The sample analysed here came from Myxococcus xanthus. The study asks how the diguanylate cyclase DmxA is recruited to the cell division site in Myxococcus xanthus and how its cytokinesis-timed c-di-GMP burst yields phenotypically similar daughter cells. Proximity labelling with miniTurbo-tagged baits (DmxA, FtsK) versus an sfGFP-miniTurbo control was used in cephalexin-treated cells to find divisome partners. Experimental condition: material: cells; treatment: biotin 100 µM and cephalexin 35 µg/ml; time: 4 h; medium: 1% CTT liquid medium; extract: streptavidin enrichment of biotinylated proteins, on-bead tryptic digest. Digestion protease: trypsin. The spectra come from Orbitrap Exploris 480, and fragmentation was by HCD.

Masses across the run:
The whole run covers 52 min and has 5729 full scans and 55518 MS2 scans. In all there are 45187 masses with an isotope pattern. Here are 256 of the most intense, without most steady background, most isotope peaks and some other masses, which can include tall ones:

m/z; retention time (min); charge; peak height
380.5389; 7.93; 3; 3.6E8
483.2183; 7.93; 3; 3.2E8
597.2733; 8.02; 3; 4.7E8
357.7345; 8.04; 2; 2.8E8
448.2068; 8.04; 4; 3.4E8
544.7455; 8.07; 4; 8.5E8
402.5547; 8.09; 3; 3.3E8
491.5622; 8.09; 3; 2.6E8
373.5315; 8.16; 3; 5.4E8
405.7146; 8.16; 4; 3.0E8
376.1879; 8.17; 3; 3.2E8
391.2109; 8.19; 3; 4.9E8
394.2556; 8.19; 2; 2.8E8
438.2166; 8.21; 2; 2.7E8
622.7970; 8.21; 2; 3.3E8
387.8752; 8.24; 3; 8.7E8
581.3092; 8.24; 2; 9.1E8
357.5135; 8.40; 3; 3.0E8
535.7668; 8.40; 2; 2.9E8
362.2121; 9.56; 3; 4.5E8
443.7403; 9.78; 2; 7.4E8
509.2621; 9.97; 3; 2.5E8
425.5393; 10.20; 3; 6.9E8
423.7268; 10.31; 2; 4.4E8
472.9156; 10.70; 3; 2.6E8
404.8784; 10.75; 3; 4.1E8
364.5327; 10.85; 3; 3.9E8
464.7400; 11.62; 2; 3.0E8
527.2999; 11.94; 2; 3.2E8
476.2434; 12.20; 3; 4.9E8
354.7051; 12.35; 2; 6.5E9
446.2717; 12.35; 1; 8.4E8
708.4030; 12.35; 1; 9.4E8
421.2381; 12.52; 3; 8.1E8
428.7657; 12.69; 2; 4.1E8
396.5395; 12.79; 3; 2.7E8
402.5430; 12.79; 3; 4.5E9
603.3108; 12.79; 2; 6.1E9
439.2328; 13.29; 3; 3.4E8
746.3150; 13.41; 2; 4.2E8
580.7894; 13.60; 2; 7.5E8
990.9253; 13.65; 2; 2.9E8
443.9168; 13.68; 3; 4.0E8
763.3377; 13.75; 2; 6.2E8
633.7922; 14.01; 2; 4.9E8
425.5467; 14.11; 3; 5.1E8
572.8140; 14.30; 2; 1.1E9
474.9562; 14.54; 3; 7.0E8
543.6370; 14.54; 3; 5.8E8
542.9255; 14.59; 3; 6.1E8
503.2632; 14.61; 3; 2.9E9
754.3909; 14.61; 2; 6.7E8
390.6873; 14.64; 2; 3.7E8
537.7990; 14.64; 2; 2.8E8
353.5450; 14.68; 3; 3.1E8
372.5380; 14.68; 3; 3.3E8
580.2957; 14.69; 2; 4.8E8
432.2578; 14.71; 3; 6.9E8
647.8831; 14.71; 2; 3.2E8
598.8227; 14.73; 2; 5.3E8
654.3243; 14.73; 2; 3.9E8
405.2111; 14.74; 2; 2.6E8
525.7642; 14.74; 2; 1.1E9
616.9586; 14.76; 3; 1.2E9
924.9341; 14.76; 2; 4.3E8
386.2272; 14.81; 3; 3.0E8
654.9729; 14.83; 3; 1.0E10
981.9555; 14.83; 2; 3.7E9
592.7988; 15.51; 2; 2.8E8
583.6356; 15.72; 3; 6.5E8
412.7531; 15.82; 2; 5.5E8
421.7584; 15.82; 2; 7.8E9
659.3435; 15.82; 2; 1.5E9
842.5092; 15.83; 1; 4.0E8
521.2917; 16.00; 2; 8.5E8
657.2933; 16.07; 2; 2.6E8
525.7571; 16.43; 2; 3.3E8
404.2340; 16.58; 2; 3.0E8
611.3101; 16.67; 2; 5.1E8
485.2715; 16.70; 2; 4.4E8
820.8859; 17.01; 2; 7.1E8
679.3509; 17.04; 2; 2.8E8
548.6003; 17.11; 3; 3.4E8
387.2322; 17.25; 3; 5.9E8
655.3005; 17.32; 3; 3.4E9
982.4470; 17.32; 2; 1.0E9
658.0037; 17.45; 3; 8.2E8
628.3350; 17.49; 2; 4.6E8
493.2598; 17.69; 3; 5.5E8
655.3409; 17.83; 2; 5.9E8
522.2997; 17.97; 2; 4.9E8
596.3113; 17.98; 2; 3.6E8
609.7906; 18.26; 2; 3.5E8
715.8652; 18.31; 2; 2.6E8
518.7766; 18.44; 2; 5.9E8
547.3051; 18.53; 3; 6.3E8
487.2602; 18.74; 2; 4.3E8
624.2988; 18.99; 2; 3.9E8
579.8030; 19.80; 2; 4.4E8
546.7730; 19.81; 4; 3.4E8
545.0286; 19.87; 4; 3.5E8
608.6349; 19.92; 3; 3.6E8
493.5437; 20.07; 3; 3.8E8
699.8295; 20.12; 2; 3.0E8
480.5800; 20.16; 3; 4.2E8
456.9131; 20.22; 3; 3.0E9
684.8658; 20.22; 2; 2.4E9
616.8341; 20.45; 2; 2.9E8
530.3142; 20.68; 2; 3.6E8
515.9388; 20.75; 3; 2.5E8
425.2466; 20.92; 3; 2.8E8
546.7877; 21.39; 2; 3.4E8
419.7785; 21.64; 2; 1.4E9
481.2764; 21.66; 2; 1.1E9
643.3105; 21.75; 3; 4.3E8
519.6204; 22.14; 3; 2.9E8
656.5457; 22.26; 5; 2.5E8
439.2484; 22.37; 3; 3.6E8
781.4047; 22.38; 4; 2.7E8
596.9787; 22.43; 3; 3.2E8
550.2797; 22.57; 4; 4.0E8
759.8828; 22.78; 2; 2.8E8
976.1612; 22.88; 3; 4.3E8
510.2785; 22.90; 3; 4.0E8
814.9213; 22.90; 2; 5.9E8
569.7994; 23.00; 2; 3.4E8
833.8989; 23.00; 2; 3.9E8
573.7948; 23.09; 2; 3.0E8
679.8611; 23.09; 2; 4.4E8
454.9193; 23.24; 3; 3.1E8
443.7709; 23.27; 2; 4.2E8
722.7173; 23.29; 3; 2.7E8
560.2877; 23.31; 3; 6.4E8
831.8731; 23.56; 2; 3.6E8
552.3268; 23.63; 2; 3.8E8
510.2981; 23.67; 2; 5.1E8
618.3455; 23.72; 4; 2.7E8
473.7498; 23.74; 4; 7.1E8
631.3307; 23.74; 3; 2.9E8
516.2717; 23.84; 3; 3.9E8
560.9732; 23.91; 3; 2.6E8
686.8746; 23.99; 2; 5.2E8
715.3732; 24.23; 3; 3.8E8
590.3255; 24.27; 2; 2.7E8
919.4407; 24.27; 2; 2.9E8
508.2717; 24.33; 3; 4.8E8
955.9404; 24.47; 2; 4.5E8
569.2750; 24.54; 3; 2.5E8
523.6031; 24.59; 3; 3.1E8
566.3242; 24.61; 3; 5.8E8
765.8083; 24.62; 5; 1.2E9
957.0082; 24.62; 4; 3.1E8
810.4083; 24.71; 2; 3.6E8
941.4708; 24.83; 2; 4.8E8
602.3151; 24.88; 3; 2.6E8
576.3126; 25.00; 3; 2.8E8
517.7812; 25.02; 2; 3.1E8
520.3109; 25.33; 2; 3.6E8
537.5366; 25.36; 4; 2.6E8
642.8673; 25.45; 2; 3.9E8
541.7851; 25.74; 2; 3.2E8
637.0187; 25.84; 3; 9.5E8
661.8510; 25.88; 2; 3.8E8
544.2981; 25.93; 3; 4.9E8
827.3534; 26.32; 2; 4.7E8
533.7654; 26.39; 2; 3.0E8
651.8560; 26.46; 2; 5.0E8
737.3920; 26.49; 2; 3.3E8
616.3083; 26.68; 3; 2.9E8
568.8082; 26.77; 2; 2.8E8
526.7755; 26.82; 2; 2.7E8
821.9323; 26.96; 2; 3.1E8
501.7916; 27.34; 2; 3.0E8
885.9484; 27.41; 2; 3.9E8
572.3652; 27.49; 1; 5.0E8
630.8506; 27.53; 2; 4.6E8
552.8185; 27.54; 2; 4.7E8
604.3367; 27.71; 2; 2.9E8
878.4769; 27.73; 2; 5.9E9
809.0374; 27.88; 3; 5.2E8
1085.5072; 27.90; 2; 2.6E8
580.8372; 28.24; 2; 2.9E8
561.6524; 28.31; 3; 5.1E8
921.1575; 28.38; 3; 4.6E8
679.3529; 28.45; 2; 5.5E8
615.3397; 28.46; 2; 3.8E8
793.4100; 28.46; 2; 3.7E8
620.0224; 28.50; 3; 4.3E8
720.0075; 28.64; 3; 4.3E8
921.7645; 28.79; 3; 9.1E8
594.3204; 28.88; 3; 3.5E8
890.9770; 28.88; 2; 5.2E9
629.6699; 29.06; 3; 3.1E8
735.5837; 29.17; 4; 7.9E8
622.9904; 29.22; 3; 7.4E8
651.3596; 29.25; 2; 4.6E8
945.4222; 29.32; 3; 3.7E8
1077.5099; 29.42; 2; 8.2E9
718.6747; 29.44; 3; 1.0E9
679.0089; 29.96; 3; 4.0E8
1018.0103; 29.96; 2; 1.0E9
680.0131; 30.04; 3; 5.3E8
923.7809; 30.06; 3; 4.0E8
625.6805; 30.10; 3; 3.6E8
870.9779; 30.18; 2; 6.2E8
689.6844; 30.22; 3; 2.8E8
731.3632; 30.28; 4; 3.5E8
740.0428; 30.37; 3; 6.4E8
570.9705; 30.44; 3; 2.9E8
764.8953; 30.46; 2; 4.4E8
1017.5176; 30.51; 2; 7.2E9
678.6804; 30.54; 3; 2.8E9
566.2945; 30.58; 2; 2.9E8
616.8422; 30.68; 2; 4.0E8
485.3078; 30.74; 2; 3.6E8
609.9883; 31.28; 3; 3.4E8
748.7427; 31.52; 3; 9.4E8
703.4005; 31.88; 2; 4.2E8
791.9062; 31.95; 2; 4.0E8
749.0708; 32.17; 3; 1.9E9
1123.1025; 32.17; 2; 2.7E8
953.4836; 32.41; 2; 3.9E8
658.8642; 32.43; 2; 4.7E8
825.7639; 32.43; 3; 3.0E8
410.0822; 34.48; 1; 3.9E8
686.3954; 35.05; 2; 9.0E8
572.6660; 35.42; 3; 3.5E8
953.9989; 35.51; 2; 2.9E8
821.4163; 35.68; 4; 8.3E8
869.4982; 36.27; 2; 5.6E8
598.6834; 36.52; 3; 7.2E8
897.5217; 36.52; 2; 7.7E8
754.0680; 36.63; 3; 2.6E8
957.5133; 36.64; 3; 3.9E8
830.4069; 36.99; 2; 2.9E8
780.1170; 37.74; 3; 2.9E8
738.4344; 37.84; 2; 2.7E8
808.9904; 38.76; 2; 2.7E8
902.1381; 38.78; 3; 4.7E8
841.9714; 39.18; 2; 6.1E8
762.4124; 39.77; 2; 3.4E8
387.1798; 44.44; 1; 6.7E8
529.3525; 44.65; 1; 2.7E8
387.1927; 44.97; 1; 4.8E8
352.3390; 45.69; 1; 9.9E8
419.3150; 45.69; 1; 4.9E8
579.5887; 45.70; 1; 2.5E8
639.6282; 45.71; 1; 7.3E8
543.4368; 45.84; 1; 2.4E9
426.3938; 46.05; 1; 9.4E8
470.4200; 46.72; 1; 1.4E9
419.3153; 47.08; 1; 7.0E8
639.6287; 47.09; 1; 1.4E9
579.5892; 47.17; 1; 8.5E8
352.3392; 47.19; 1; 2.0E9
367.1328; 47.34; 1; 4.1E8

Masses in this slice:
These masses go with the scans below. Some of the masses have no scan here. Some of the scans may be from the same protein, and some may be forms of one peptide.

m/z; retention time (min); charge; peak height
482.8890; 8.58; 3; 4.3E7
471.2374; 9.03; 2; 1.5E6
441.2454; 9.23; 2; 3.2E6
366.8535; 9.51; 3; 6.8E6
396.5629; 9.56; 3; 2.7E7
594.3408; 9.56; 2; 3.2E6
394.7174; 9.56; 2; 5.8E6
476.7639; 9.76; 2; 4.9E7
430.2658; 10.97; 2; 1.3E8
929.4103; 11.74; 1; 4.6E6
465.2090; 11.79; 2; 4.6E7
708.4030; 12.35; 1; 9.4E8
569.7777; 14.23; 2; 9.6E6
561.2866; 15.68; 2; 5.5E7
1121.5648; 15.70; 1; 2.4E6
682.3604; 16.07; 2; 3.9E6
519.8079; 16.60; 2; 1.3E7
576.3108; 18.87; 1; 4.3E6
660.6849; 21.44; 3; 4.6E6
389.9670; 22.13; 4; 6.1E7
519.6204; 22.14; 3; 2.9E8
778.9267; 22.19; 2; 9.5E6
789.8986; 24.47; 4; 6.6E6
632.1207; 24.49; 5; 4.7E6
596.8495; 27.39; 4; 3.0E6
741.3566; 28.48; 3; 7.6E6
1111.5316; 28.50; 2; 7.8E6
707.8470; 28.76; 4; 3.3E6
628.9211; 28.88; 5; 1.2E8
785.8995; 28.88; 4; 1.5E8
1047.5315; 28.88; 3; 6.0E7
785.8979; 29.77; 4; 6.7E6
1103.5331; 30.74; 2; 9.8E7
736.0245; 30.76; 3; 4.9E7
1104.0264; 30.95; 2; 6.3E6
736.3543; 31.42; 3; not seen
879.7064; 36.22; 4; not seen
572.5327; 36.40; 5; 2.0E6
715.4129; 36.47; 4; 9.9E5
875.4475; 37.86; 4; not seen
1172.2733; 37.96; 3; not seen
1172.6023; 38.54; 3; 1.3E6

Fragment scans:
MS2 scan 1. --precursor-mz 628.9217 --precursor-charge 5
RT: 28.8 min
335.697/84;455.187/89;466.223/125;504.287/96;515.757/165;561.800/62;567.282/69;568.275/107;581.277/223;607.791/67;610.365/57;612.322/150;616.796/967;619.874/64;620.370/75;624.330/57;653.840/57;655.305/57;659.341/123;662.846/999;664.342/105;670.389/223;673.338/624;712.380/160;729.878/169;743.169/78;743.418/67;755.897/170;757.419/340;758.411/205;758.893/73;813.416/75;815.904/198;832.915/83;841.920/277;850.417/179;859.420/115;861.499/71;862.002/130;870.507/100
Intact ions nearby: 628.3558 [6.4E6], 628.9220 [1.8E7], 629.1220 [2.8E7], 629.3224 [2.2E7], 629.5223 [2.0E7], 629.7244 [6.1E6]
Interpreted peaks:
335.697: y(7)²⁺
455.187: TTDH internal
466.223: b(9)²⁺
504.287: y(10)²⁺
515.757: b(10)²⁺
561.800: y(11)²⁺
581.277: b(11)²⁺
607.791: b(12)-H2O²⁺
612.322: y(12)²⁺
616.796: b(12)²⁺
653.840: y(13)-H2O²⁺
662.846: y(13)²⁺
670.389: y(7)
673.338: b(13)²⁺
712.380: y(14)²⁺
729.878: b(14)²⁺
755.897: y(15)²⁺
757.419: y(8)
813.416: y(16)²⁺
815.904: b(16)²⁺
832.915: y(17)-H2O²⁺
841.920: y(17)²⁺
850.417: b(17)-H2O²⁺
859.420: b(17)²⁺
870.507: y(9)
Peptide: ATQDIHGAHVMALLGDSVTTDHISPAGNIAK (firm, 99%)
From: Aconitate hydratase (acnA, Q1DCK3)

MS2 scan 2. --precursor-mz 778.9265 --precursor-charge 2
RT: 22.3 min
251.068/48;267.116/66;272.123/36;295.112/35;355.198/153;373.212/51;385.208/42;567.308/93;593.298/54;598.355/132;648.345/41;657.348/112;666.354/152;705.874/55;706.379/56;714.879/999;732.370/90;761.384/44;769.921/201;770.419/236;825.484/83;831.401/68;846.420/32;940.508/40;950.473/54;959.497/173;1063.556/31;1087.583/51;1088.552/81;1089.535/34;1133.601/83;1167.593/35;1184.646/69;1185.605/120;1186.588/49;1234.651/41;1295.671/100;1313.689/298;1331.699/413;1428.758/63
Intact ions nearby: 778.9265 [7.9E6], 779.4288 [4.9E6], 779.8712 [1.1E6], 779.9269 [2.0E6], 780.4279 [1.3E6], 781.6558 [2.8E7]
Interpreted peaks:
355.198: y(3)-H2O
373.212: y(3)
598.355: y(5)
648.345: b(11)-H2O²⁺
657.348: b(11)²⁺
666.354: y(11)²⁺
705.874: b(12)²⁺
706.379: b(12)²⁺ iso1
714.879: y(12)²⁺
732.370: b(6)
769.921: parent-H2O²⁺
770.419: parent-NH3²⁺
825.484: y(7)
846.420: b(7)
940.508: y(8)
959.497: b(8)
1087.583: y(9)
1184.646: b(10)
1234.651: y(10)
1295.671: b(11)-H2O
1313.689: b(11)
1331.699: y(11)
1428.758: y(12)
Peptide: KPPFFDNLPKEPK (firm, 99%)
From: Aconitate hydratase (acnA, Q1DCK3)

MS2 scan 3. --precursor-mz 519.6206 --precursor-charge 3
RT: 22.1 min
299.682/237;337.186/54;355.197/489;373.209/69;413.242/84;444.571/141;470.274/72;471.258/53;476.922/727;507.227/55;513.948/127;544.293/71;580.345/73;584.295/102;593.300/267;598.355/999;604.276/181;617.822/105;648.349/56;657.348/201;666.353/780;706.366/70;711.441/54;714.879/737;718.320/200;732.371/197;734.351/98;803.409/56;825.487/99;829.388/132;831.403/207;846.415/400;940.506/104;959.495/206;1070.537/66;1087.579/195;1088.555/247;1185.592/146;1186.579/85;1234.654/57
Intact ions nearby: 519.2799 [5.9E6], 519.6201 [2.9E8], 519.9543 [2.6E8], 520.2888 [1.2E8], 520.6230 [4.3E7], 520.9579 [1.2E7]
Same neutral mass as scan 2, at another charge and at about the same time. Recurring here: that scan's y(3), y(5), y(7), y(8), y(9), y(10), y(11)²⁺ and y(12)²⁺.
Interpreted peaks:
299.682: y(5)²⁺
355.197: y(3)-H2O
373.209: y(3)
413.242: y(7)²⁺
444.571: y(11)³⁺
470.274: b(4)
476.922: y(12)³⁺
507.227: PFFD internal
513.948: parent-NH3³⁺
544.293: y(9)²⁺
580.345: y(5)-H2O
598.355: y(5)
604.276: PPFFD internal
617.822: y(10)²⁺
648.349: b(11)-H2O²⁺
657.348: b(11)²⁺
666.353: y(11)²⁺
706.366: y(12)-NH3²⁺
711.441: y(6)
714.879: y(12)²⁺
718.320: PPFFDN internal
732.371: b(6)
734.351: PFFDNL internal
825.487: y(7)
829.388: b(7)-NH3
846.415: b(7)
940.506: y(8)
959.495: b(8)
1087.579: y(9)
1234.654: y(10)
Peptide: KPPFFDNLPKEPK (firm, 99%)
From: Aconitate hydratase (acnA, Q1DCK3)

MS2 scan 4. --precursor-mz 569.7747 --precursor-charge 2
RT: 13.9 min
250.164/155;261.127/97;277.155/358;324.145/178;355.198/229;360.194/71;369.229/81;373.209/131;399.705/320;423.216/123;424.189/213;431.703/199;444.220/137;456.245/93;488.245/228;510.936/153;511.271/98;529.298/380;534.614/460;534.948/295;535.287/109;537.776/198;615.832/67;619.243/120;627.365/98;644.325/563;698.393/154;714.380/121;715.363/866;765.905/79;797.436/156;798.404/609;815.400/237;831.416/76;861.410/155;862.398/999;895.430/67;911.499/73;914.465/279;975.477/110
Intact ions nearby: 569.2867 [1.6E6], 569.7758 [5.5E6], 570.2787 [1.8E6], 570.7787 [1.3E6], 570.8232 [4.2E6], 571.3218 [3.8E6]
Interpreted peaks:
261.127: LM[+15.9949] internal
277.155: b(2)
355.198: y(3)-H2O
360.194: b(3)-CH4SO
373.209: y(3)
399.705: y(8)-CH4SO²⁺
424.189: b(3)
431.703: y(8)²⁺
456.245: y(9)-CH4SO²⁺
488.245: y(9)²⁺
529.298: y(5)
537.776: parent-CH4SO²⁺
644.325: y(6)
715.363: y(7)
798.404: y(8)-CH4SO
862.398: y(8)
975.477: y(9)
Peptide: YLM[+15.9949]AN[+0.9840]GVEPK (firm, 99%)
From: Aconitate hydratase (acnA, Q1DCK3)

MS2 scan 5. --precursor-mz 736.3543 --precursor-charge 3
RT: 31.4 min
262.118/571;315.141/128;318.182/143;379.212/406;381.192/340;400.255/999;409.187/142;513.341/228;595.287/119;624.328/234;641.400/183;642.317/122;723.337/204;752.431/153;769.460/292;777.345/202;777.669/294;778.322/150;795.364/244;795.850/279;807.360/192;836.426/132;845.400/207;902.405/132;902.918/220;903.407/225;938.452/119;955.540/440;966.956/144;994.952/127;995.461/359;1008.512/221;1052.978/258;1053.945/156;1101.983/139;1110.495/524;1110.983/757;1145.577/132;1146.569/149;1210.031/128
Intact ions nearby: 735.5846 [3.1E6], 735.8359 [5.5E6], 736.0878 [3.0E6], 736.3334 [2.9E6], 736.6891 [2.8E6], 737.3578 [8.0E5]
Interpreted peaks:
400.255: y(4)
513.341: y(5)
641.400: y(6)
752.431: y(7)-NH3
769.460: y(7)
955.540: y(8)
Peptide: SQYAN[+0.9840]AMEGDALWQQLPVGK (tentative, 55%) / SQYANAMEGDALWQQLPVGK with an M+1 precursor (speculative, 15%) / SQ[+0.9840]YANAMEGDALWQQLPVGK (speculative, 5%)
From: Aconitate hydratase (acnA, Q1DCK3), if the peptide is right

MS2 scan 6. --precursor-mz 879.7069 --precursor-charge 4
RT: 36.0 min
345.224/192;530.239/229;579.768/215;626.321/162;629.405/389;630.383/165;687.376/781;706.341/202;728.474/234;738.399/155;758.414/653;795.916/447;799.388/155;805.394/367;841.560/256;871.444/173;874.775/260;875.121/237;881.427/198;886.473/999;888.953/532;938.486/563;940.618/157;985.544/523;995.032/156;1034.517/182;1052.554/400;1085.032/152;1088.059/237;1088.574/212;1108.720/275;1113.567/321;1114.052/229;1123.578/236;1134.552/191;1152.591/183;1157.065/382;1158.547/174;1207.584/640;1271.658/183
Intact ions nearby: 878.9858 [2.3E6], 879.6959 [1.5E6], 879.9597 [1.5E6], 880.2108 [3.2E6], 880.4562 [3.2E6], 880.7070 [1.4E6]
Interpreted peaks:
530.239: b(10)²⁺
629.405: y(7)
706.341: b(14)-H2O²⁺
728.474: y(8)
841.560: y(9)
940.618: y(10)
1108.720: y(12)
1158.547: b(11)
Peptide: QSYQMGHGAVVIASITSC[+57.0215]TNTSNPAVLVGAGILAK (tentative, 60%)
From: Aconitate hydratase (acnA, Q1DCK3), if the peptide is right

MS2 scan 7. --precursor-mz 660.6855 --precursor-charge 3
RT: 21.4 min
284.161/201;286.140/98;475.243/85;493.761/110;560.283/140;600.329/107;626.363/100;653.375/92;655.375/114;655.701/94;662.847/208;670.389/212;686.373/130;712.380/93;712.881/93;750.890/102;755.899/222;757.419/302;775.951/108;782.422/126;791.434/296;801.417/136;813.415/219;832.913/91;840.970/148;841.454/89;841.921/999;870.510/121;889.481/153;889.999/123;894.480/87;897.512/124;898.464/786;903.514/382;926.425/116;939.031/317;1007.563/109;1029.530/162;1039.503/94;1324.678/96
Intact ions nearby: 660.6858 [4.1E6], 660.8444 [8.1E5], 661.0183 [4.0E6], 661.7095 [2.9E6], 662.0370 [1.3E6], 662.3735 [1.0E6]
Relative to scan 1, the neutral mass is about 1160.54 Da lighter. The peaks in common include that scan's y(7), y(9), y(13)²⁺, y(14)²⁺, y(15)²⁺, y(16)²⁺ and y(17)²⁺.
Interpreted peaks:
286.140: LGD internal
662.847: y(13)²⁺
670.389: y(7)
712.380: y(14)²⁺
712.881: y(14)²⁺ iso1
755.899: y(15)²⁺
813.415: y(16)²⁺
832.913: y(17)-H2O²⁺
841.921: y(17)²⁺
870.510: y(9)
898.464: y(18)²⁺
1007.563: y(10)
1324.678: y(13)
Peptide: ALLGDSVTTDHISPAGNIAK (firm, 99%)
From: Aconitate hydratase (acnA, Q1DCK3)

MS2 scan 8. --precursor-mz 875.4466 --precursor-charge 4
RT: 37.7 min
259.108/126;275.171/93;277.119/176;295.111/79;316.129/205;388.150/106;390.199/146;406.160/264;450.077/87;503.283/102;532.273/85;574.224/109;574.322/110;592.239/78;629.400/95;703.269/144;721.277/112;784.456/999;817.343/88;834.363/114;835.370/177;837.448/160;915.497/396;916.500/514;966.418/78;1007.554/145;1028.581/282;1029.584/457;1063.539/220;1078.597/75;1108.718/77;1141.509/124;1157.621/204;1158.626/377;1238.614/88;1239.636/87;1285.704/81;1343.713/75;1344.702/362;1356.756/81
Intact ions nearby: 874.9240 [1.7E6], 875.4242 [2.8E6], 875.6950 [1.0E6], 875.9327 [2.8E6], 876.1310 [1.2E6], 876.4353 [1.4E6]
Interpreted peaks:
629.400: y(7)
1108.718: y(12)
1141.509: b(11)
Peptide: [-17.0265]-QSYQMGHGAVVIASITSC[+57.0215]TNTSNPAVLVGAGILAK (tentative, 60%)
From: Aconitate hydratase (acnA, Q1DCK3), if the peptide is right
Probable second peptide in the scan: EFEWELMPLALDQK [z=2] - y(2) 275.171, b(2) 277.119, y(3) 390.199, b(3) 406.160, y(4) 503.283, y(5) 574.322, b(4) 592.239, y(7) 784.456, b(6) 834.363, y(8) 915.497, y(9) 1028.581, y(10) 1157.621

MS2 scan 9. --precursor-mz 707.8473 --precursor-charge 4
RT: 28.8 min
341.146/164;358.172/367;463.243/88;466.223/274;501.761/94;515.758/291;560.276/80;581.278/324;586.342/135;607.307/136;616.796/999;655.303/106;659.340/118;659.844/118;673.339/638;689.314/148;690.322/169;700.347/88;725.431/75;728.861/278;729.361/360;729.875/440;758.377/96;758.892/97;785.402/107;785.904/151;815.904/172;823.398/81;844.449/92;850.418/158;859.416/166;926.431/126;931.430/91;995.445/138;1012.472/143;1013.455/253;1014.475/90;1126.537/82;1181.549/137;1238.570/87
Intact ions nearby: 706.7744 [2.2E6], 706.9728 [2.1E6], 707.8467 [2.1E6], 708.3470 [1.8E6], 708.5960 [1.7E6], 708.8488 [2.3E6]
Against scan 1, the neutral mass is about 312.21 Da lighter. The peaks in common include scan 1's b(9)²⁺, b(10)²⁺, b(11)²⁺, b(12)²⁺, b(13)²⁺, b(14)²⁺, b(16)²⁺ and b(17)²⁺. Moved by the same mass: that scan's y(7) to 358.172 (y(4) here).
Interpreted peaks:
341.146: y(4)-NH3
358.172: y(4)
466.223: b(9)²⁺
515.758: b(10)²⁺
581.278: b(11)²⁺
616.796: b(12)²⁺
673.339: b(13)²⁺
729.875: b(14)²⁺
815.904: b(16)²⁺
850.418: b(17)-H2O²⁺
859.416: b(17)²⁺
931.430: b(9)
995.445: y(10)-NH3
1012.472: y(10)
1181.549: y(12)-NH3
Peptide: ATQDIHGAHVMALLGDSVTTDHISPAGN (good, 90%)
From: Aconitate hydratase (acnA, Q1DCK3)

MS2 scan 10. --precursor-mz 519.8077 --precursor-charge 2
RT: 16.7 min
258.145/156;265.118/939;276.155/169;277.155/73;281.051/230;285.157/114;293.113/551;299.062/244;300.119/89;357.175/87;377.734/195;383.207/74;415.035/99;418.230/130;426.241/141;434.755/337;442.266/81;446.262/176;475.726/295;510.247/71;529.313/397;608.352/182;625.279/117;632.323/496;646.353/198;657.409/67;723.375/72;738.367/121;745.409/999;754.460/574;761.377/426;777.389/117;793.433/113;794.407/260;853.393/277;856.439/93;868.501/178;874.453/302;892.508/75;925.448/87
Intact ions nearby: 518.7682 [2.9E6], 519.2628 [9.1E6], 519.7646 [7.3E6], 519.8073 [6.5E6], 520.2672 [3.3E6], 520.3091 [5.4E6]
Interpreted peaks:
285.157: b(3)
377.734: y(6)²⁺
383.207: PWV internal
426.241: y(7)-NH3²⁺
434.755: y(7)²⁺
529.313: y(4)
608.352: PKPWV internal
657.409: y(5)
754.460: y(6)
793.433: b(7)
868.501: y(7)
892.508: b(8)
Peptide: GLNPKPWVK (firm, 99%)
From: Aconitate hydratase (acnA, Q1DCK3)
Probable second peptide in the scan: YELGEGIEK [z=2] - y(2) 276.155, b(2) 293.113, y(4) 446.262, y(6) 632.323, y(7) 745.409, y(8) 874.453

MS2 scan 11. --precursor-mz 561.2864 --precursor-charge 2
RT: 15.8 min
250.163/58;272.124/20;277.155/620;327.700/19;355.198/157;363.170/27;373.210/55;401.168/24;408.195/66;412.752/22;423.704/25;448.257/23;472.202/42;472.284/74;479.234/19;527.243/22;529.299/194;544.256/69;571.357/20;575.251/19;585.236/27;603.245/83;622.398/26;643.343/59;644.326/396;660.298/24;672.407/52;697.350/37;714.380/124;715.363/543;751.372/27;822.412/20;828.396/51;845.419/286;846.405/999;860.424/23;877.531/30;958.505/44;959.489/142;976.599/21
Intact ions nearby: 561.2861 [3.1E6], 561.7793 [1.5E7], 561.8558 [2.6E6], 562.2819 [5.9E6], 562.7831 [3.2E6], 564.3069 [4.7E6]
Against scan 4, the neutral mass is about 16.98 Da lighter. Shared peaks include that scan's b(2), y(3) and y(5). Moved by the same mass: scan 4's y(8) to 845.419, y(9) to 958.505.
Interpreted peaks:
277.155: b(2)
355.198: y(3)-H2O
373.210: y(3)
408.195: b(3)
479.234: b(4)
529.299: y(5)
643.343: y(6)
697.350: y(7)-NH3
714.380: y(7)
828.396: y(8)-NH3
845.419: y(8)
958.505: y(9)
Peptide: YLMANGVEPK (firm, 99%)
From: Aconitate hydratase (acnA, Q1DCK3)

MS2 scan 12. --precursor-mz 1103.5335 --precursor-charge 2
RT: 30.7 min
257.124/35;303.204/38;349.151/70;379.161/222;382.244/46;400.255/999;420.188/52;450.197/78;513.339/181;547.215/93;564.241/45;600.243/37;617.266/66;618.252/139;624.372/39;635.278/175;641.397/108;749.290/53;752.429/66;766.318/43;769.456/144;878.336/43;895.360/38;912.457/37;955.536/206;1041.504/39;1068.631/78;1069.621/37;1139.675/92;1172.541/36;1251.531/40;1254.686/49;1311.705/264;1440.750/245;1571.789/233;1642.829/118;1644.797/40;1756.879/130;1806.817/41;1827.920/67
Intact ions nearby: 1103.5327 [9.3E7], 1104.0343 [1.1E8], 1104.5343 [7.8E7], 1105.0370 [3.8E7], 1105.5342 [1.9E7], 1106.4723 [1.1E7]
Interpreted peaks:
257.124: QQ internal
303.204: y(3)
349.151: YAN internal
379.161: b(3)
382.244: y(4)-H2O
400.255: y(4)
420.188: YANA internal
450.197: b(4)
513.339: y(5)
547.215: b(5)-NH3
564.241: b(5)
617.266: b(6)-H2O
618.252: b(6)-NH3
624.372: y(6)-NH3
635.278: b(6)
641.397: y(6)
749.290: b(7)-NH3
752.429: y(7)-NH3
766.318: b(7)
769.456: y(7)
878.336: b(8)-NH3
895.360: b(8)
955.536: y(8)
1251.531: b(12)
1254.686: y(11)
1311.705: y(12)
1440.750: y(13)
1571.789: y(14)
1642.829: y(15)
1756.879: y(16)
1806.817: b(16)
1827.920: y(17)
Peptide: SQYANAMEGDALWQQLPVGK (firm, 99%)
From: Aconitate hydratase (acnA, Q1DCK3)

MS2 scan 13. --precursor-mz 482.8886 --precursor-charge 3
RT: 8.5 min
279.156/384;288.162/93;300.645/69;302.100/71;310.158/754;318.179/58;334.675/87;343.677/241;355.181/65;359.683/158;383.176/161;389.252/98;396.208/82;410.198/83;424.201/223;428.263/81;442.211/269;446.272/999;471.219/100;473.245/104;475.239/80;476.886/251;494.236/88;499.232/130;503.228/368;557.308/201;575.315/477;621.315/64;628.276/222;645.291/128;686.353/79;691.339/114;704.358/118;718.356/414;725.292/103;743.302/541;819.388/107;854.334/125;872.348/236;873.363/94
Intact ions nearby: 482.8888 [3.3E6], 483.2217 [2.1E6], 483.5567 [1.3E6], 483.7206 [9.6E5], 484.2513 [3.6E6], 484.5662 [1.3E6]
Interpreted peaks: -
Peptide: unassigned

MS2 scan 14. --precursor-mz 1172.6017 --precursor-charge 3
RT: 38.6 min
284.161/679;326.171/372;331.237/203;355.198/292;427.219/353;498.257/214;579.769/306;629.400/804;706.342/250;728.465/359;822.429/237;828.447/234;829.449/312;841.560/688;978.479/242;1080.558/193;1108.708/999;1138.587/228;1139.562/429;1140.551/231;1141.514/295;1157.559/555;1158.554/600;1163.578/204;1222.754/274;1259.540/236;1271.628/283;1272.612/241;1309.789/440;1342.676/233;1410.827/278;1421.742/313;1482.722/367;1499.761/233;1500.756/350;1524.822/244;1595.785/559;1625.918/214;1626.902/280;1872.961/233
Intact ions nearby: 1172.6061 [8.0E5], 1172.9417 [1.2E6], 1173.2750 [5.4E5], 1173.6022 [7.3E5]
Interpreted peaks:
331.237: y(3)
579.769: b(11)²⁺
629.400: y(7)
706.342: b(14)-H2O²⁺
728.465: y(8)
822.429: b(16)²⁺
841.560: y(9)
1108.708: y(12)
1141.514: b(11)-NH3
1158.554: b(11)
1222.754: y(13)
1271.628: b(12)
1309.789: y(14)
1342.676: b(13)
1410.827: y(15)
1625.918: y(17)
1872.961: y(19)
Peptide: QSYQMGHGAVVIASITSC[+57.0215]TNTSNPAVLVGAGILAK (good, 90%)
From: Aconitate hydratase (acnA, Q1DCK3)

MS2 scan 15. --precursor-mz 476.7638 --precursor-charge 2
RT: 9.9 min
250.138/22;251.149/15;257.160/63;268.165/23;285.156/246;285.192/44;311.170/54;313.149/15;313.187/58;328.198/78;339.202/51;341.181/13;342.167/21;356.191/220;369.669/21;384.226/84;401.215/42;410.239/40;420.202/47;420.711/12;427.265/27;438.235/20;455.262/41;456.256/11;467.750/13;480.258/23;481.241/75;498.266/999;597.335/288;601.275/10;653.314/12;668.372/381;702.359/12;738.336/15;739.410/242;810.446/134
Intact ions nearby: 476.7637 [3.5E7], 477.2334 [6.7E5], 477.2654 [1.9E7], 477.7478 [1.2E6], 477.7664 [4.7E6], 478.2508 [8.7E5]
Interpreted peaks:
257.160: a(4)
268.165: AVP internal
285.156: b(4)
313.187: AAAV internal
328.198: a(5)
339.202: AAVP internal
356.191: b(5)
401.215: y(3)
427.265: a(6)
455.262: b(6)
480.258: y(4)-H2O
481.241: y(4)-NH3
498.266: y(4)
597.335: y(5)
668.372: y(6)
739.410: y(7)
810.446: y(8)
Peptide: AAAAAVPPER (firm, 99%)
From: Aconitate hydratase (acnA, Q1DCK3)

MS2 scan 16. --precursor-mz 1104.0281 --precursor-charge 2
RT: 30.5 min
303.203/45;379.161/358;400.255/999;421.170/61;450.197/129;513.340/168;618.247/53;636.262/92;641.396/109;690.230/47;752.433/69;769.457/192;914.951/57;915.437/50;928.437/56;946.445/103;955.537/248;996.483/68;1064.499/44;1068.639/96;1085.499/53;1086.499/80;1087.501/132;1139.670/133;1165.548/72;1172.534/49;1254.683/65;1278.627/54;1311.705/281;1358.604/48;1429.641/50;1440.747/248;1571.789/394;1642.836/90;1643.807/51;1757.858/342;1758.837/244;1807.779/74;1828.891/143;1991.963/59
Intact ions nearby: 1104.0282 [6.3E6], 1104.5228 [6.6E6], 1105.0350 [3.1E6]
Compared with scan 12, this peptide measures about 0.99 Da heavier. Shared peaks include scan 12's y(6), y(7), y(8), y(11), y(12), y(13), y(14) and y(15). Moved by the same mass: scan 12's b(6) to 636.262, b(16) to 1807.779, y(16) to 1757.858, y(17) to 1828.891.
Interpreted peaks:
303.203: y(3)
379.161: b(3)
400.255: y(4)
421.170: YAN[+0.9840]A internal
450.197: b(4)
513.340: y(5)
618.247: b(6)-H2O
636.262: b(6)
641.396: y(6)
752.433: y(7)-NH3
769.457: y(7)
914.951: y(17)²⁺
955.537: y(8)
996.483: y(18)²⁺
1139.670: y(10)
1254.683: y(11)
1311.705: y(12)
1440.747: y(13)
1571.789: y(14)
1642.836: y(15)
1757.858: y(16)
1807.779: b(16)
1828.891: y(17)
1991.963: y(18)
Peptide: SQYAN[+0.9840]AMEGDALWQQLPVGK (good, 95%)
From: Aconitate hydratase (acnA, Q1DCK3)

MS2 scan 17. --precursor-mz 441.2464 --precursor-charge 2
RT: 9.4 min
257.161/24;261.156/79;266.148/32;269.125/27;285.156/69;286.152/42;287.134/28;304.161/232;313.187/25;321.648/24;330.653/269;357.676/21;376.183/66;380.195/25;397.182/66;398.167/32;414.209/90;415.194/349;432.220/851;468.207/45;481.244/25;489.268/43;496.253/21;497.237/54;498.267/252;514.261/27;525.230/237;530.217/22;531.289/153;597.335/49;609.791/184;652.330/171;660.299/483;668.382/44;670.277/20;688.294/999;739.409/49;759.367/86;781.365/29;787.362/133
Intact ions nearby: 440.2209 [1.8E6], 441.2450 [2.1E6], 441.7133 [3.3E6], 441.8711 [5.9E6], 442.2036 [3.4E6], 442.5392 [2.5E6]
Against scan 15, the neutral mass is about 71.03 Da lighter. The peaks in common include that scan's b(4), y(4), y(5) and y(7).
Interpreted peaks:
257.161: a(4)
285.156: b(4)
286.152: y(2)-H2O
287.134: y(2)-NH3
304.161: y(2)
481.244: y(4)-NH3
498.267: y(4)
597.335: y(5)
739.409: y(7)
Peptide: AAAAVPPER (good, 90%)
From: Aconitate hydratase (acnA, Q1DCK3)

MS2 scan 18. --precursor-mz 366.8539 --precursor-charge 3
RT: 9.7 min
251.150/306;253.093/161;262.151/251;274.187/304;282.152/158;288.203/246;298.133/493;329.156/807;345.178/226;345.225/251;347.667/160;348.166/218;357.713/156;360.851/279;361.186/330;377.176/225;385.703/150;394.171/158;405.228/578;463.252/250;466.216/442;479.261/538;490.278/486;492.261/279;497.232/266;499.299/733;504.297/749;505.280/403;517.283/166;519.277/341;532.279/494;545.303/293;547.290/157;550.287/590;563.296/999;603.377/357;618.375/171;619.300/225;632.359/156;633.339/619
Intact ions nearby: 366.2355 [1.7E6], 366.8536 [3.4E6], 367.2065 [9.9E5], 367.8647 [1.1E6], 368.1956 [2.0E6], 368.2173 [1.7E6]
Interpreted peaks:
274.187: y(2)
298.133: b(5)²⁺
329.156: b(3)
347.667: b(6)²⁺
360.851: parent-H2O³⁺
361.186: parent-H2O³⁺ iso1
385.703: y(6)²⁺
405.228: y(3)
466.216: b(4)
504.297: y(4)
633.339: y(5)
Peptide: RGN[+0.9840]HEVMVR (firm, 98%)
From: Aconitate hydratase (acnA, Q1DCK3)

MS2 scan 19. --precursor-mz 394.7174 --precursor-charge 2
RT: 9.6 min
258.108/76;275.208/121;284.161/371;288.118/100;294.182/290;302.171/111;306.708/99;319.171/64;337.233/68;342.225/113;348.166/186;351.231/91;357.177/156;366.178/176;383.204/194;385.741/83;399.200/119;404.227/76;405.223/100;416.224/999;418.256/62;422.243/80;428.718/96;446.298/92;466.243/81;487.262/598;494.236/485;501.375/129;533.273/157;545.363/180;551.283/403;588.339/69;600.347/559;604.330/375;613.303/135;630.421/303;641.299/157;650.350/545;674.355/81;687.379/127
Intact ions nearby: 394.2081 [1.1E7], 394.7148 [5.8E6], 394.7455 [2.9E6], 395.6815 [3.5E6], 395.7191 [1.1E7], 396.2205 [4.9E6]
Interpreted peaks:
284.161: b(3)-H2O
302.171: b(3)
319.171: y(3)
399.200: y(4)-NH3
416.224: y(4)
487.262: y(5)
600.347: y(6)
687.379: y(7)
Peptide: TSLAPGSR (firm, 99%)
From: Aconitate hydratase (acnA, Q1DCK3)

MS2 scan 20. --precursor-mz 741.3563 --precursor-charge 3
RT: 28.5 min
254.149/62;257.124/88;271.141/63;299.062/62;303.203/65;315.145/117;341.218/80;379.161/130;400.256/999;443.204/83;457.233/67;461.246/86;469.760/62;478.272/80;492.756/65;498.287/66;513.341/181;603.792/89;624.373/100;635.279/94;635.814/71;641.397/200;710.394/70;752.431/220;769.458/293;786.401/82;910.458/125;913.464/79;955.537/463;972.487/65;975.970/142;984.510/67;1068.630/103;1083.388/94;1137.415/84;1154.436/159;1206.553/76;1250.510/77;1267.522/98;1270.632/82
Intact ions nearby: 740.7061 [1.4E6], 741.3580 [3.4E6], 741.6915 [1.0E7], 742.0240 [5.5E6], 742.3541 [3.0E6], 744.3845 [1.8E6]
Compared with scan 12, this peptide measures about 15.99 Da heavier. The peaks in common include that scan's b(3), b(6), y(3), y(4), y(5), y(6), y(7) and y(8). Shifted by that mass: that scan's b(12) to 1267.522.
Interpreted peaks:
254.149: PVG internal
257.124: QQ internal
303.203: y(3)
315.145: WQ internal
379.161: b(3)
400.256: y(4)
443.204: WQQ internal
469.760: y(8)-NH3²⁺
478.272: y(8)²⁺
513.341: y(5)
624.373: y(6)-NH3
635.279: b(6)
641.397: y(6)
752.431: y(7)-NH3
769.458: y(7)
955.537: y(8)
1068.630: y(9)
1137.415: b(11)-NH3
1154.436: b(11)
1250.510: b(12)-NH3
1267.522: b(12)
Peptide: SQYANAM[+15.9949]EGDALWQQLPVGK (firm, 99%)
From: Aconitate hydratase (acnA, Q1DCK3)

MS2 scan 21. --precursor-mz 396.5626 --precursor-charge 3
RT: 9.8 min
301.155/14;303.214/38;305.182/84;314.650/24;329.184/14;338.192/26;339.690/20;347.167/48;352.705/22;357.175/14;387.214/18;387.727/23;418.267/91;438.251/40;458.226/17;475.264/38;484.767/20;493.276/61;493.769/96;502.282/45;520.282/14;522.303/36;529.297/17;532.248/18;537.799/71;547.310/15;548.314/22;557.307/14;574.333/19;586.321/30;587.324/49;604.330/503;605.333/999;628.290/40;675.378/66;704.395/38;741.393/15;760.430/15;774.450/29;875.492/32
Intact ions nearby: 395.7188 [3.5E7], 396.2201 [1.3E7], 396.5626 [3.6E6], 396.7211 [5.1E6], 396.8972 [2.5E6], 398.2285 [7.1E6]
Interpreted peaks:
329.184: y(6)-H2O²⁺
338.192: y(6)²⁺
347.167: y(3)
387.727: y(7)²⁺
438.251: y(8)²⁺
475.264: y(4)
493.276: y(9)-H2O²⁺
493.769: y(9)-NH3²⁺
502.282: y(9)²⁺
537.799: y(10)²⁺
557.307: y(5)-NH3
574.333: y(5)
675.378: y(6)
774.450: y(7)
875.492: y(8)
Peptide: LAQTVTVKN[+0.9840]GR (good, 95%)
From: Aconitate hydratase (acnA, Q1DCK3)

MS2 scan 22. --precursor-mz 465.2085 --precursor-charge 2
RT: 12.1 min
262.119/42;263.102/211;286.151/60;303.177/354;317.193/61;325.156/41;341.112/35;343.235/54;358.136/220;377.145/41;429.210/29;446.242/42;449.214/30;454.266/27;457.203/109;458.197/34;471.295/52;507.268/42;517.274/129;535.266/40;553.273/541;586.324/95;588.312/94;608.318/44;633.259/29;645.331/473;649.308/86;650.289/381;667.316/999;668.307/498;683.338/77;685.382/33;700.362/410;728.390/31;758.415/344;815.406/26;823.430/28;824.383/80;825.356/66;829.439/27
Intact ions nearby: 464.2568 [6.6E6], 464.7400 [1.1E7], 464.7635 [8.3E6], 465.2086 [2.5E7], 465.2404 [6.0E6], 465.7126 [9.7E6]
Interpreted peaks:
262.119: FN internal
263.102: b(2)
286.151: y(3)-NH3
303.177: y(3)
325.156: y(6)-H2O²⁺
377.145: b(3)
449.214: y(4)-NH3
535.266: y(5)-H2O
553.273: y(5)
649.308: y(6)-H2O
650.289: y(6)-NH3
667.316: y(6)
Peptide: DFNSYGAR (good, 90%)
From: Aconitate hydratase (acnA, Q1DCK3)

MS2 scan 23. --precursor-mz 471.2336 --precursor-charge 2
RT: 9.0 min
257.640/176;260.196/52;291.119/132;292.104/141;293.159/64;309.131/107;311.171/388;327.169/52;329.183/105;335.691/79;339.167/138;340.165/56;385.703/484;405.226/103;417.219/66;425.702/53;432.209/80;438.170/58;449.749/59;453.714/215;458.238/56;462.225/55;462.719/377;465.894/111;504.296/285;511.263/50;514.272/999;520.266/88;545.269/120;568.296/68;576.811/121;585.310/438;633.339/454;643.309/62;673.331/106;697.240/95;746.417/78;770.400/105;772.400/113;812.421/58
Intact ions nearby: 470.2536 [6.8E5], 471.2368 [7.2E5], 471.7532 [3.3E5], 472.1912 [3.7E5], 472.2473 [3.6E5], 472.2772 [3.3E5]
Compared with scan 18, this peptide measures about 157.09 Da lighter. Shared peaks include that scan's y(3), y(4), y(5) and y(6)²⁺. Shifted by that mass: that scan's b(4) to 309.131 (b(3) here).
Interpreted peaks:
291.119: b(3)-H2O
292.104: b(3)-NH3
309.131: b(3)
385.703: y(6)²⁺
405.226: y(3)
438.170: b(4)
462.225: parent-H2O²⁺
462.719: parent-NH3²⁺
504.296: y(4)
633.339: y(5)
770.400: y(6)
Peptide: GNHEVMVR (firm, 99%)
From: Aconitate hydratase (acnA, Q1DCK3)

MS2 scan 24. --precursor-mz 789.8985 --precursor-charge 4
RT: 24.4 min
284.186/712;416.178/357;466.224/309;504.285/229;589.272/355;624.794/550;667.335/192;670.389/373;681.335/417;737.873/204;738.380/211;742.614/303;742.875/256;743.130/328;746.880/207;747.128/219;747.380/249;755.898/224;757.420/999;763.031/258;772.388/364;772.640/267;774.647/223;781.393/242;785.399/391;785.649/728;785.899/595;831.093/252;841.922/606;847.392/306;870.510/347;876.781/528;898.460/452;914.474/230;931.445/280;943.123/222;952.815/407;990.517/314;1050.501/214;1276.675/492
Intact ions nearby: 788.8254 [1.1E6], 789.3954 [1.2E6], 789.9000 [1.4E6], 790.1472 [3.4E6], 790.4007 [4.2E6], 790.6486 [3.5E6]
Relative to scan 1, the neutral mass is about 15.99 Da heavier. The peaks in common include that scan's b(9)²⁺, y(7), y(8), y(9), y(10)²⁺, y(15)²⁺ and y(17)²⁺. Moved by the same mass, divided by the ion's charge: scan 1's b(11)²⁺ to 589.272, b(12)²⁺ to 624.794, b(13)²⁺ to 681.335, b(14)²⁺ to 737.873.
Interpreted peaks:
416.178: b(4)
466.224: b(9)²⁺
504.285: y(10)²⁺
589.272: b(11)²⁺
624.794: b(12)²⁺
670.389: y(7)
681.335: b(13)²⁺
737.873: b(14)²⁺
738.380: b(14)²⁺ iso1
746.880: y(29)⁴⁺
747.128: y(29)⁴⁺ iso1
747.380: y(15)-NH3²⁺
755.898: y(15)²⁺
757.420: y(8)
763.031: b(22)³⁺
785.399: parent-H2O⁴⁺
785.649: parent-NH3⁴⁺
785.899: parent-NH3⁴⁺ iso1
831.093: y(25)³⁺
841.922: y(17)²⁺
870.510: y(9)
876.781: y(26)³⁺
898.460: y(18)²⁺
914.474: y(27)³⁺
931.445: b(9)
952.815: y(28)³⁺
990.517: y(20)²⁺
Peptide: ATQDIHGAHVM[+15.9949]ALLGDSVTTDHISPAGNIAK (good, 90%)
From: Aconitate hydratase (acnA, Q1DCK3)

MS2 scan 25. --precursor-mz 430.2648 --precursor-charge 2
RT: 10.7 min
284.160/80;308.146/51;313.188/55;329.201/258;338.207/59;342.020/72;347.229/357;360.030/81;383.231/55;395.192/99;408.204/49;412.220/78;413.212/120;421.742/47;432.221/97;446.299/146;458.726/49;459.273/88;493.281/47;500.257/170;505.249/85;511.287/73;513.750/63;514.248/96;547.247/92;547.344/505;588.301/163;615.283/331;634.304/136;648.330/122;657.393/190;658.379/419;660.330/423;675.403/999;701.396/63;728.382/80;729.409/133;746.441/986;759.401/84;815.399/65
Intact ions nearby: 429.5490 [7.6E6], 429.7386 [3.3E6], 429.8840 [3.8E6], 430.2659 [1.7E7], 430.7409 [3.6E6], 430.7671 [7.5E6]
Against scan 21, this peptide measures about 328.15 Da lighter. Shifted by that mass, divided by the ion's charge: scan 21's y(6) to 347.229 (y(3) here), y(7) to 446.299 (y(4) here), y(8) to 547.344 (y(5) here), y(9)²⁺ to 338.207 (y(6)²⁺ here).
Interpreted peaks:
313.188: b(3)
329.201: y(6)-H2O²⁺
338.207: y(6)²⁺
347.229: y(3)
446.299: y(4)
547.344: y(5)
657.393: y(6)-H2O
658.379: y(6)-NH3
675.403: y(6)
729.409: y(7)-NH3
746.441: y(7)
Peptide: LAQTVTVK (firm, 99%)
From: Aconitate hydratase (acnA, Q1DCK3)
Probable second peptide in the scan: VVIDQER [z=2] - y(3) 432.221, y(4) 547.247, y(5) 660.330, y(6) 759.401

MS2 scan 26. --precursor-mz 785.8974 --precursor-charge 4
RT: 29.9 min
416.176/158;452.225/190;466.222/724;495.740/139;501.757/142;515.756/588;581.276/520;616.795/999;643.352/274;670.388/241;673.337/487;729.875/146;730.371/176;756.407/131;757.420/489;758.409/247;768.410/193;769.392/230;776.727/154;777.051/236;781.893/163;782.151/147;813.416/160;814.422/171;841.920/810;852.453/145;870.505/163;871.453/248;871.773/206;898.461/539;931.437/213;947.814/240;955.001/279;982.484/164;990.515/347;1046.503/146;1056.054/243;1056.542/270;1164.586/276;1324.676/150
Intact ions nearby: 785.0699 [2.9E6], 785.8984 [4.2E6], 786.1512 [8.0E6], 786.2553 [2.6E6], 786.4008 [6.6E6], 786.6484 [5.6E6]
Same neutral mass as scan 1, at another charge. Recurring here: that scan's b(12)²⁺, b(13)²⁺, b(14)²⁺, y(7), y(8), y(9), y(16)²⁺ and y(17)²⁺.
Interpreted peaks:
416.176: b(4)
466.222: b(9)²⁺
515.756: b(10)²⁺
581.276: b(11)²⁺
616.795: b(12)²⁺
670.388: y(7)
673.337: b(13)²⁺
729.875: b(14)²⁺
730.371: b(14)²⁺ iso1
757.420: y(8)
813.416: y(16)²⁺
841.920: y(17)²⁺
870.505: y(9)
871.453: y(26)³⁺
898.461: y(18)²⁺
931.437: b(9)
955.001: y(19)²⁺
990.515: y(20)²⁺
1324.676: y(13)
Peptide: ATQDIHGAHVMALLGDSVTTDHISPAGNIAK (good, 90%)
From: Aconitate hydratase (acnA, Q1DCK3)

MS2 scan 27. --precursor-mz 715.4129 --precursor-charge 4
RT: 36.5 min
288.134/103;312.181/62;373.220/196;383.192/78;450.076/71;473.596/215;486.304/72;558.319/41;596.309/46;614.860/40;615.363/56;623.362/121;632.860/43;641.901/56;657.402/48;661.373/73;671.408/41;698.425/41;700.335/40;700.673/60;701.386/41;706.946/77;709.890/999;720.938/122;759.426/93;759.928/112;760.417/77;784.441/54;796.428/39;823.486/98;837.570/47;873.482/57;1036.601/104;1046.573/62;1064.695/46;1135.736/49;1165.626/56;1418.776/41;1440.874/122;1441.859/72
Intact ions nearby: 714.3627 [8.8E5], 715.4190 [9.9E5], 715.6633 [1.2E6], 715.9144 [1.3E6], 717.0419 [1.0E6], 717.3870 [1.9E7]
Interpreted peaks:
288.134: b(3)-H2O
312.181: y(5)²⁺
373.220: y(3)
383.192: PGVE internal
473.596: y(14)³⁺
486.304: y(4)
558.319: b(10)²⁺
614.860: b(11)²⁺
615.363: b(11)²⁺ iso1
623.362: y(5)
632.860: y(12)²⁺
661.373: y(13)²⁺
671.408: b(12)²⁺
701.386: y(14)-NH3²⁺
709.890: y(14)²⁺
720.938: b(13)²⁺
759.426: y(15)²⁺
759.928: y(15)²⁺ iso1
760.417: b(7)
823.486: y(7)
873.482: b(8)
1036.601: y(10)
1165.626: y(11)
1418.776: y(14)
1440.874: b(13)
Peptide: GTFANIRLKNLLVPGVEGGVTVHIPTR (firm, 99%)
From: Aconitate hydratase (acnA, Q1DCK3)

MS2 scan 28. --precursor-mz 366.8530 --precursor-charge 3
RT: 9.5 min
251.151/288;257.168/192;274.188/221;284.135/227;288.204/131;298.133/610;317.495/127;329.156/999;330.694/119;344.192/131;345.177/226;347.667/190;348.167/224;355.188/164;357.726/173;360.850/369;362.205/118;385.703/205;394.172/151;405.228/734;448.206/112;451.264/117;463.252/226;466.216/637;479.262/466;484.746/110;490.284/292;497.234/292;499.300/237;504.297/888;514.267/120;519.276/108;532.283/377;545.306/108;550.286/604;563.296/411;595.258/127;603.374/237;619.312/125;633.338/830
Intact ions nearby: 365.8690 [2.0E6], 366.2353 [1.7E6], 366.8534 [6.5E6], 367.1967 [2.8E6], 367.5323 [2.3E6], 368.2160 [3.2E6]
The same precursor as scan 18 and at about the same time. The peaks in common include that scan's b(4), b(5)²⁺, b(6)²⁺, y(2), y(3), y(4), y(5) and y(6)²⁺.
Interpreted peaks:
274.188: y(2)
298.133: b(5)²⁺
329.156: b(3)
347.667: b(6)²⁺
360.850: parent-H2O³⁺
385.703: y(6)²⁺
405.228: y(3)
448.206: b(4)-H2O
466.216: b(4)
504.297: y(4)
595.258: b(5)
633.338: y(5)
Peptide: RGN[+0.9840]HEVMVR (firm, 98%)
From: Aconitate hydratase (acnA, Q1DCK3)

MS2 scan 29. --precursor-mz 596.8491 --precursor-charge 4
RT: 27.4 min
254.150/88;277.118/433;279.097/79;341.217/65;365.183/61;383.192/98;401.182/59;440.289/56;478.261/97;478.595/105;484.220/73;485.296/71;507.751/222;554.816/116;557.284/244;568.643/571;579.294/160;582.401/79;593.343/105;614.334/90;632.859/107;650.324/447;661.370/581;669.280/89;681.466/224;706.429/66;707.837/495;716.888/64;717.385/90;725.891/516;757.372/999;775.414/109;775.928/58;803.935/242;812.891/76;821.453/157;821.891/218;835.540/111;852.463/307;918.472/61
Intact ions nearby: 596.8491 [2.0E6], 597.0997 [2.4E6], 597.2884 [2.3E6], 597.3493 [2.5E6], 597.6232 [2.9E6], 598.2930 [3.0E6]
Interpreted peaks:
254.150: VPG internal
341.217: NLL internal
383.192: PGVE internal
440.289: NLLV internal
554.816: y(9)²⁺
568.643: y(16)³⁺
582.401: b(5)
632.859: y(11)²⁺
661.370: y(12)²⁺
681.466: b(6)
716.888: y(13)-H2O²⁺
717.385: y(13)-NH3²⁺
725.891: y(13)²⁺
803.935: y(15)²⁺
835.540: b(8)
852.463: y(16)²⁺
Peptide: LKNLLVPGVEGGVTVHIPTRER (good, 90%)
From: Aconitate hydratase (acnA, Q1DCK3)

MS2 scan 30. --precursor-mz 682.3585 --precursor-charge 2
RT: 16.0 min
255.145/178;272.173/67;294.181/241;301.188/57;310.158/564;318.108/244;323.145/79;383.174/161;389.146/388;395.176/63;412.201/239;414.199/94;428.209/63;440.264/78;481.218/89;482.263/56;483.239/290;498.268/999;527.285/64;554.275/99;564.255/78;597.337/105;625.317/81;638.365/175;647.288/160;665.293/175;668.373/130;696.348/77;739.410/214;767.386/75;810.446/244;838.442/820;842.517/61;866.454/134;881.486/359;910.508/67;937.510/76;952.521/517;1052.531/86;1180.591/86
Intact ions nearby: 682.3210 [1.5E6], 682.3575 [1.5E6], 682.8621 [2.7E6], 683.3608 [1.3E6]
Relative to scan 15, this peptide measures about 411.19 Da heavier. Recurring here: scan 15's y(4), y(5), y(6), y(7) and y(8). Shifted by that mass: that scan's b(4) to 696.348 (b(6) here), b(5) to 767.386 (b(7) here), b(6) to 866.454 (b(8) here).
Interpreted peaks:
294.181: VPP internal
395.176: b(2)-NH3
412.201: b(2)
482.263: b(9)²⁺
483.239: b(3)
498.268: y(4)
554.275: b(4)
597.337: y(5)
625.317: b(5)
668.373: y(6)
696.348: b(6)
739.410: y(7)
767.386: b(7)
810.446: y(8)
866.454: b(8)
881.486: y(9)
952.521: y(10)
Peptide: GK[+226.0776]AAAAAVPPER (good, 85%)
From: Aconitate hydratase (acnA, Q1DCK3)

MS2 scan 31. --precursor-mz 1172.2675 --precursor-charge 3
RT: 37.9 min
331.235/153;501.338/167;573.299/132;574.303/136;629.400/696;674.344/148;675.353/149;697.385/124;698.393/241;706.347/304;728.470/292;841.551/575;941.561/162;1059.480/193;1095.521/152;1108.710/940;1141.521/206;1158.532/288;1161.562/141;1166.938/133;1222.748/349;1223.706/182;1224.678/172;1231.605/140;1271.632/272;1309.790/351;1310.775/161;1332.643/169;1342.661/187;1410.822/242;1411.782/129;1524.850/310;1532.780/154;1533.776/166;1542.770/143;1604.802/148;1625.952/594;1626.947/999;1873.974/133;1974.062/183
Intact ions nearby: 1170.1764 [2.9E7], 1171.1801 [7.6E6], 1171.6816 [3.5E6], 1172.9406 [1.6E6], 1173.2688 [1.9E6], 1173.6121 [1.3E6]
Compared with scan 14, this peptide measures about 1.00 Da lighter. The peaks in common include that scan's y(7), y(8), y(9), y(12), y(13), y(14), y(15) and y(17).
Interpreted peaks:
331.235: y(3)
501.338: y(5)
629.400: y(7)
728.470: y(8)
841.551: y(9)
1108.710: y(12)
1222.748: y(13)
1309.790: y(14)
1410.822: y(15)
1524.850: y(16)
1625.952: y(17)
1626.947: y(17) iso1
1974.062: y(20)
Peptide: [-17.0265]-QSYQM[+15.9949]GHGAVVIASITSC[+57.0215]TNTSNPAVLVGAGILAK (good, 90%)
From: Aconitate hydratase (acnA, Q1DCK3)

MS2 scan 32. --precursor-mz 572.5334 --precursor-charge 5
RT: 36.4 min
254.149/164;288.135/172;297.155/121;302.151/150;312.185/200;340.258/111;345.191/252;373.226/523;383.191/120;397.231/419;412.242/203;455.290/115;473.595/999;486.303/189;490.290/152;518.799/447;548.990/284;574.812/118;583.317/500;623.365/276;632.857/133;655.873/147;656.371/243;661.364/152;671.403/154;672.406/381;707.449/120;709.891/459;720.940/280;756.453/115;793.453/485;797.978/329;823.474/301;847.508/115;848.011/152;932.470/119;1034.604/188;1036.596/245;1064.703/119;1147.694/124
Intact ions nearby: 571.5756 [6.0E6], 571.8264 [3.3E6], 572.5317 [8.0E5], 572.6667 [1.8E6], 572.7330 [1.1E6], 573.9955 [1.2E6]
The same neutral mass as scan 27, in a different charge state and at about the same time. The peaks in common include scan 27's y(5), y(5)²⁺, y(7), y(10), y(12)²⁺, y(13)²⁺, y(14)²⁺ and y(14)³⁺.
Interpreted peaks:
254.149: VPG internal
288.135: b(3)-H2O
312.185: y(5)²⁺
373.226: y(3)
383.191: PGVE internal
412.242: y(7)²⁺
473.595: y(14)³⁺
486.303: y(4)
490.290: y(9)²⁺
518.799: y(10)²⁺
574.812: y(11)-NH3²⁺
583.317: y(11)²⁺
623.365: y(5)
632.857: y(12)²⁺
661.364: y(13)²⁺
671.403: b(12)²⁺
709.891: y(14)²⁺
720.940: b(13)²⁺
797.978: b(15)²⁺
823.474: y(7)
847.508: b(16)²⁺
848.011: b(16)²⁺ iso1
1036.596: y(10)
Peptide: GTFANIRLKNLLVPGVEGGVTVHIPTR (good, 90%)
From: Aconitate hydratase (acnA, Q1DCK3)

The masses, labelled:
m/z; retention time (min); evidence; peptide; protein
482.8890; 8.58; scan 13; unknown; -
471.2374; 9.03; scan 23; GNHEVMVR; acnA
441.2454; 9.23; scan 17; AAAAVPPER; acnA
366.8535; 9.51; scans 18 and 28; RGN[+0.9840]HEVMVR; acnA
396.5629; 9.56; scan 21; LAQTVTVKN[+0.9840]GR; acnA
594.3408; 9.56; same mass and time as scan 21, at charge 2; LAQTVTVKN[+0.9840]GR; acnA
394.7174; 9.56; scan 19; TSLAPGSR; acnA
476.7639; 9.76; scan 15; AAAAAVPPER; acnA
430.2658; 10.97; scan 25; LAQTVTVK; acnA
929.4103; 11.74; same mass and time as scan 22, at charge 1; DFNSYGAR; acnA
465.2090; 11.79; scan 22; DFNSYGAR; acnA
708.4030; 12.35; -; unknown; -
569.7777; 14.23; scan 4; YLM[+15.9949]AN[+0.9840]GVEPK; acnA
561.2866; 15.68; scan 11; YLMANGVEPK; acnA
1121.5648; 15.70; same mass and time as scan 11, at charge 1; YLMANGVEPK; acnA
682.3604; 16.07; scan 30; GK[+226.0776]AAAAAVPPER; acnA
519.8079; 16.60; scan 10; GLNPKPWVK; acnA
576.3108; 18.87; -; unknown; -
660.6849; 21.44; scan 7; ALLGDSVTTDHISPAGNIAK; acnA
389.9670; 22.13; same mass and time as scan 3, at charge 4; KPPFFDNLPKEPK; acnA
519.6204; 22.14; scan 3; KPPFFDNLPKEPK; acnA
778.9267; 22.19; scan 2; KPPFFDNLPKEPK; acnA
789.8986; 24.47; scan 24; ATQDIHGAHVM[+15.9949]ALLGDSVTTDHISPAGNIAK; acnA
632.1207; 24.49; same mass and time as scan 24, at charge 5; ATQDIHGAHVM[+15.9949]ALLGDSVTTDHISPAGNIAK; acnA
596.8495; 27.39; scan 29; LKNLLVPGVEGGVTVHIPTRER; acnA
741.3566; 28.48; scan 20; SQYANAM[+15.9949]EGDALWQQLPVGK; acnA
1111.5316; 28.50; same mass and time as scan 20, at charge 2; SQYANAM[+15.9949]EGDALWQQLPVGK; acnA
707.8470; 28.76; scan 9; ATQDIHGAHVMALLGDSVTTDHISPAGN; acnA
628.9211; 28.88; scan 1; ATQDIHGAHVMALLGDSVTTDHISPAGNIAK; acnA
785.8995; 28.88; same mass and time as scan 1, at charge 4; ATQDIHGAHVMALLGDSVTTDHISPAGNIAK; acnA
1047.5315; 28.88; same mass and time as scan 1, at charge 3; ATQDIHGAHVMALLGDSVTTDHISPAGNIAK; acnA
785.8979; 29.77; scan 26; ATQDIHGAHVMALLGDSVTTDHISPAGNIAK; acnA
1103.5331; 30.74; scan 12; SQYANAMEGDALWQQLPVGK; acnA
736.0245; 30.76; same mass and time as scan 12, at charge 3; SQYANAMEGDALWQQLPVGK; acnA
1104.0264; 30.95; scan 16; SQYAN[+0.9840]AMEGDALWQQLPVGK; acnA
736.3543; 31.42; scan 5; SQYAN[+0.9840]AMEGDALWQQLPVGK (uncertain); acnA, if the peptide is right
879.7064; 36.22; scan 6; QSYQMGHGAVVIASITSC[+57.0215]TNTSNPAVLVGAGILAK (uncertain); acnA, if the peptide is right
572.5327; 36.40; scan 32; GTFANIRLKNLLVPGVEGGVTVHIPTR; acnA
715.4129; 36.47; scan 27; GTFANIRLKNLLVPGVEGGVTVHIPTR; acnA
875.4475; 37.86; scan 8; [-17.0265]-QSYQMGHGAVVIASITSC[+57.0215]TNTSNPAVLVGAGILAK (uncertain); acnA, if the peptide is right
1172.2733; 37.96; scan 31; [-17.0265]-QSYQM[+15.9949]GHGAVVIASITSC[+57.0215]TNTSNPAVLVGAGILAK; acnA
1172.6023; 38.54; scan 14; QSYQMGHGAVVIASITSC[+57.0215]TNTSNPAVLVGAGILAK; acnA

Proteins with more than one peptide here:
- Scans 1, 2, 3, 4, 7, 9, 10, 11, 12, 14, 15, 16, 17, 18, 19, 20, 21, 22, 23, 24, 25, 26, 27, 28, 29, 30, 31 and 32: 19 peptides of Aconitate hydratase (acnA, Q1DCK3). These scans cover residues 411-468, 474-490, 625-644, 659-702 and 709-764 of its 909 residues. Scans 5, 6 and 8 may belong here too.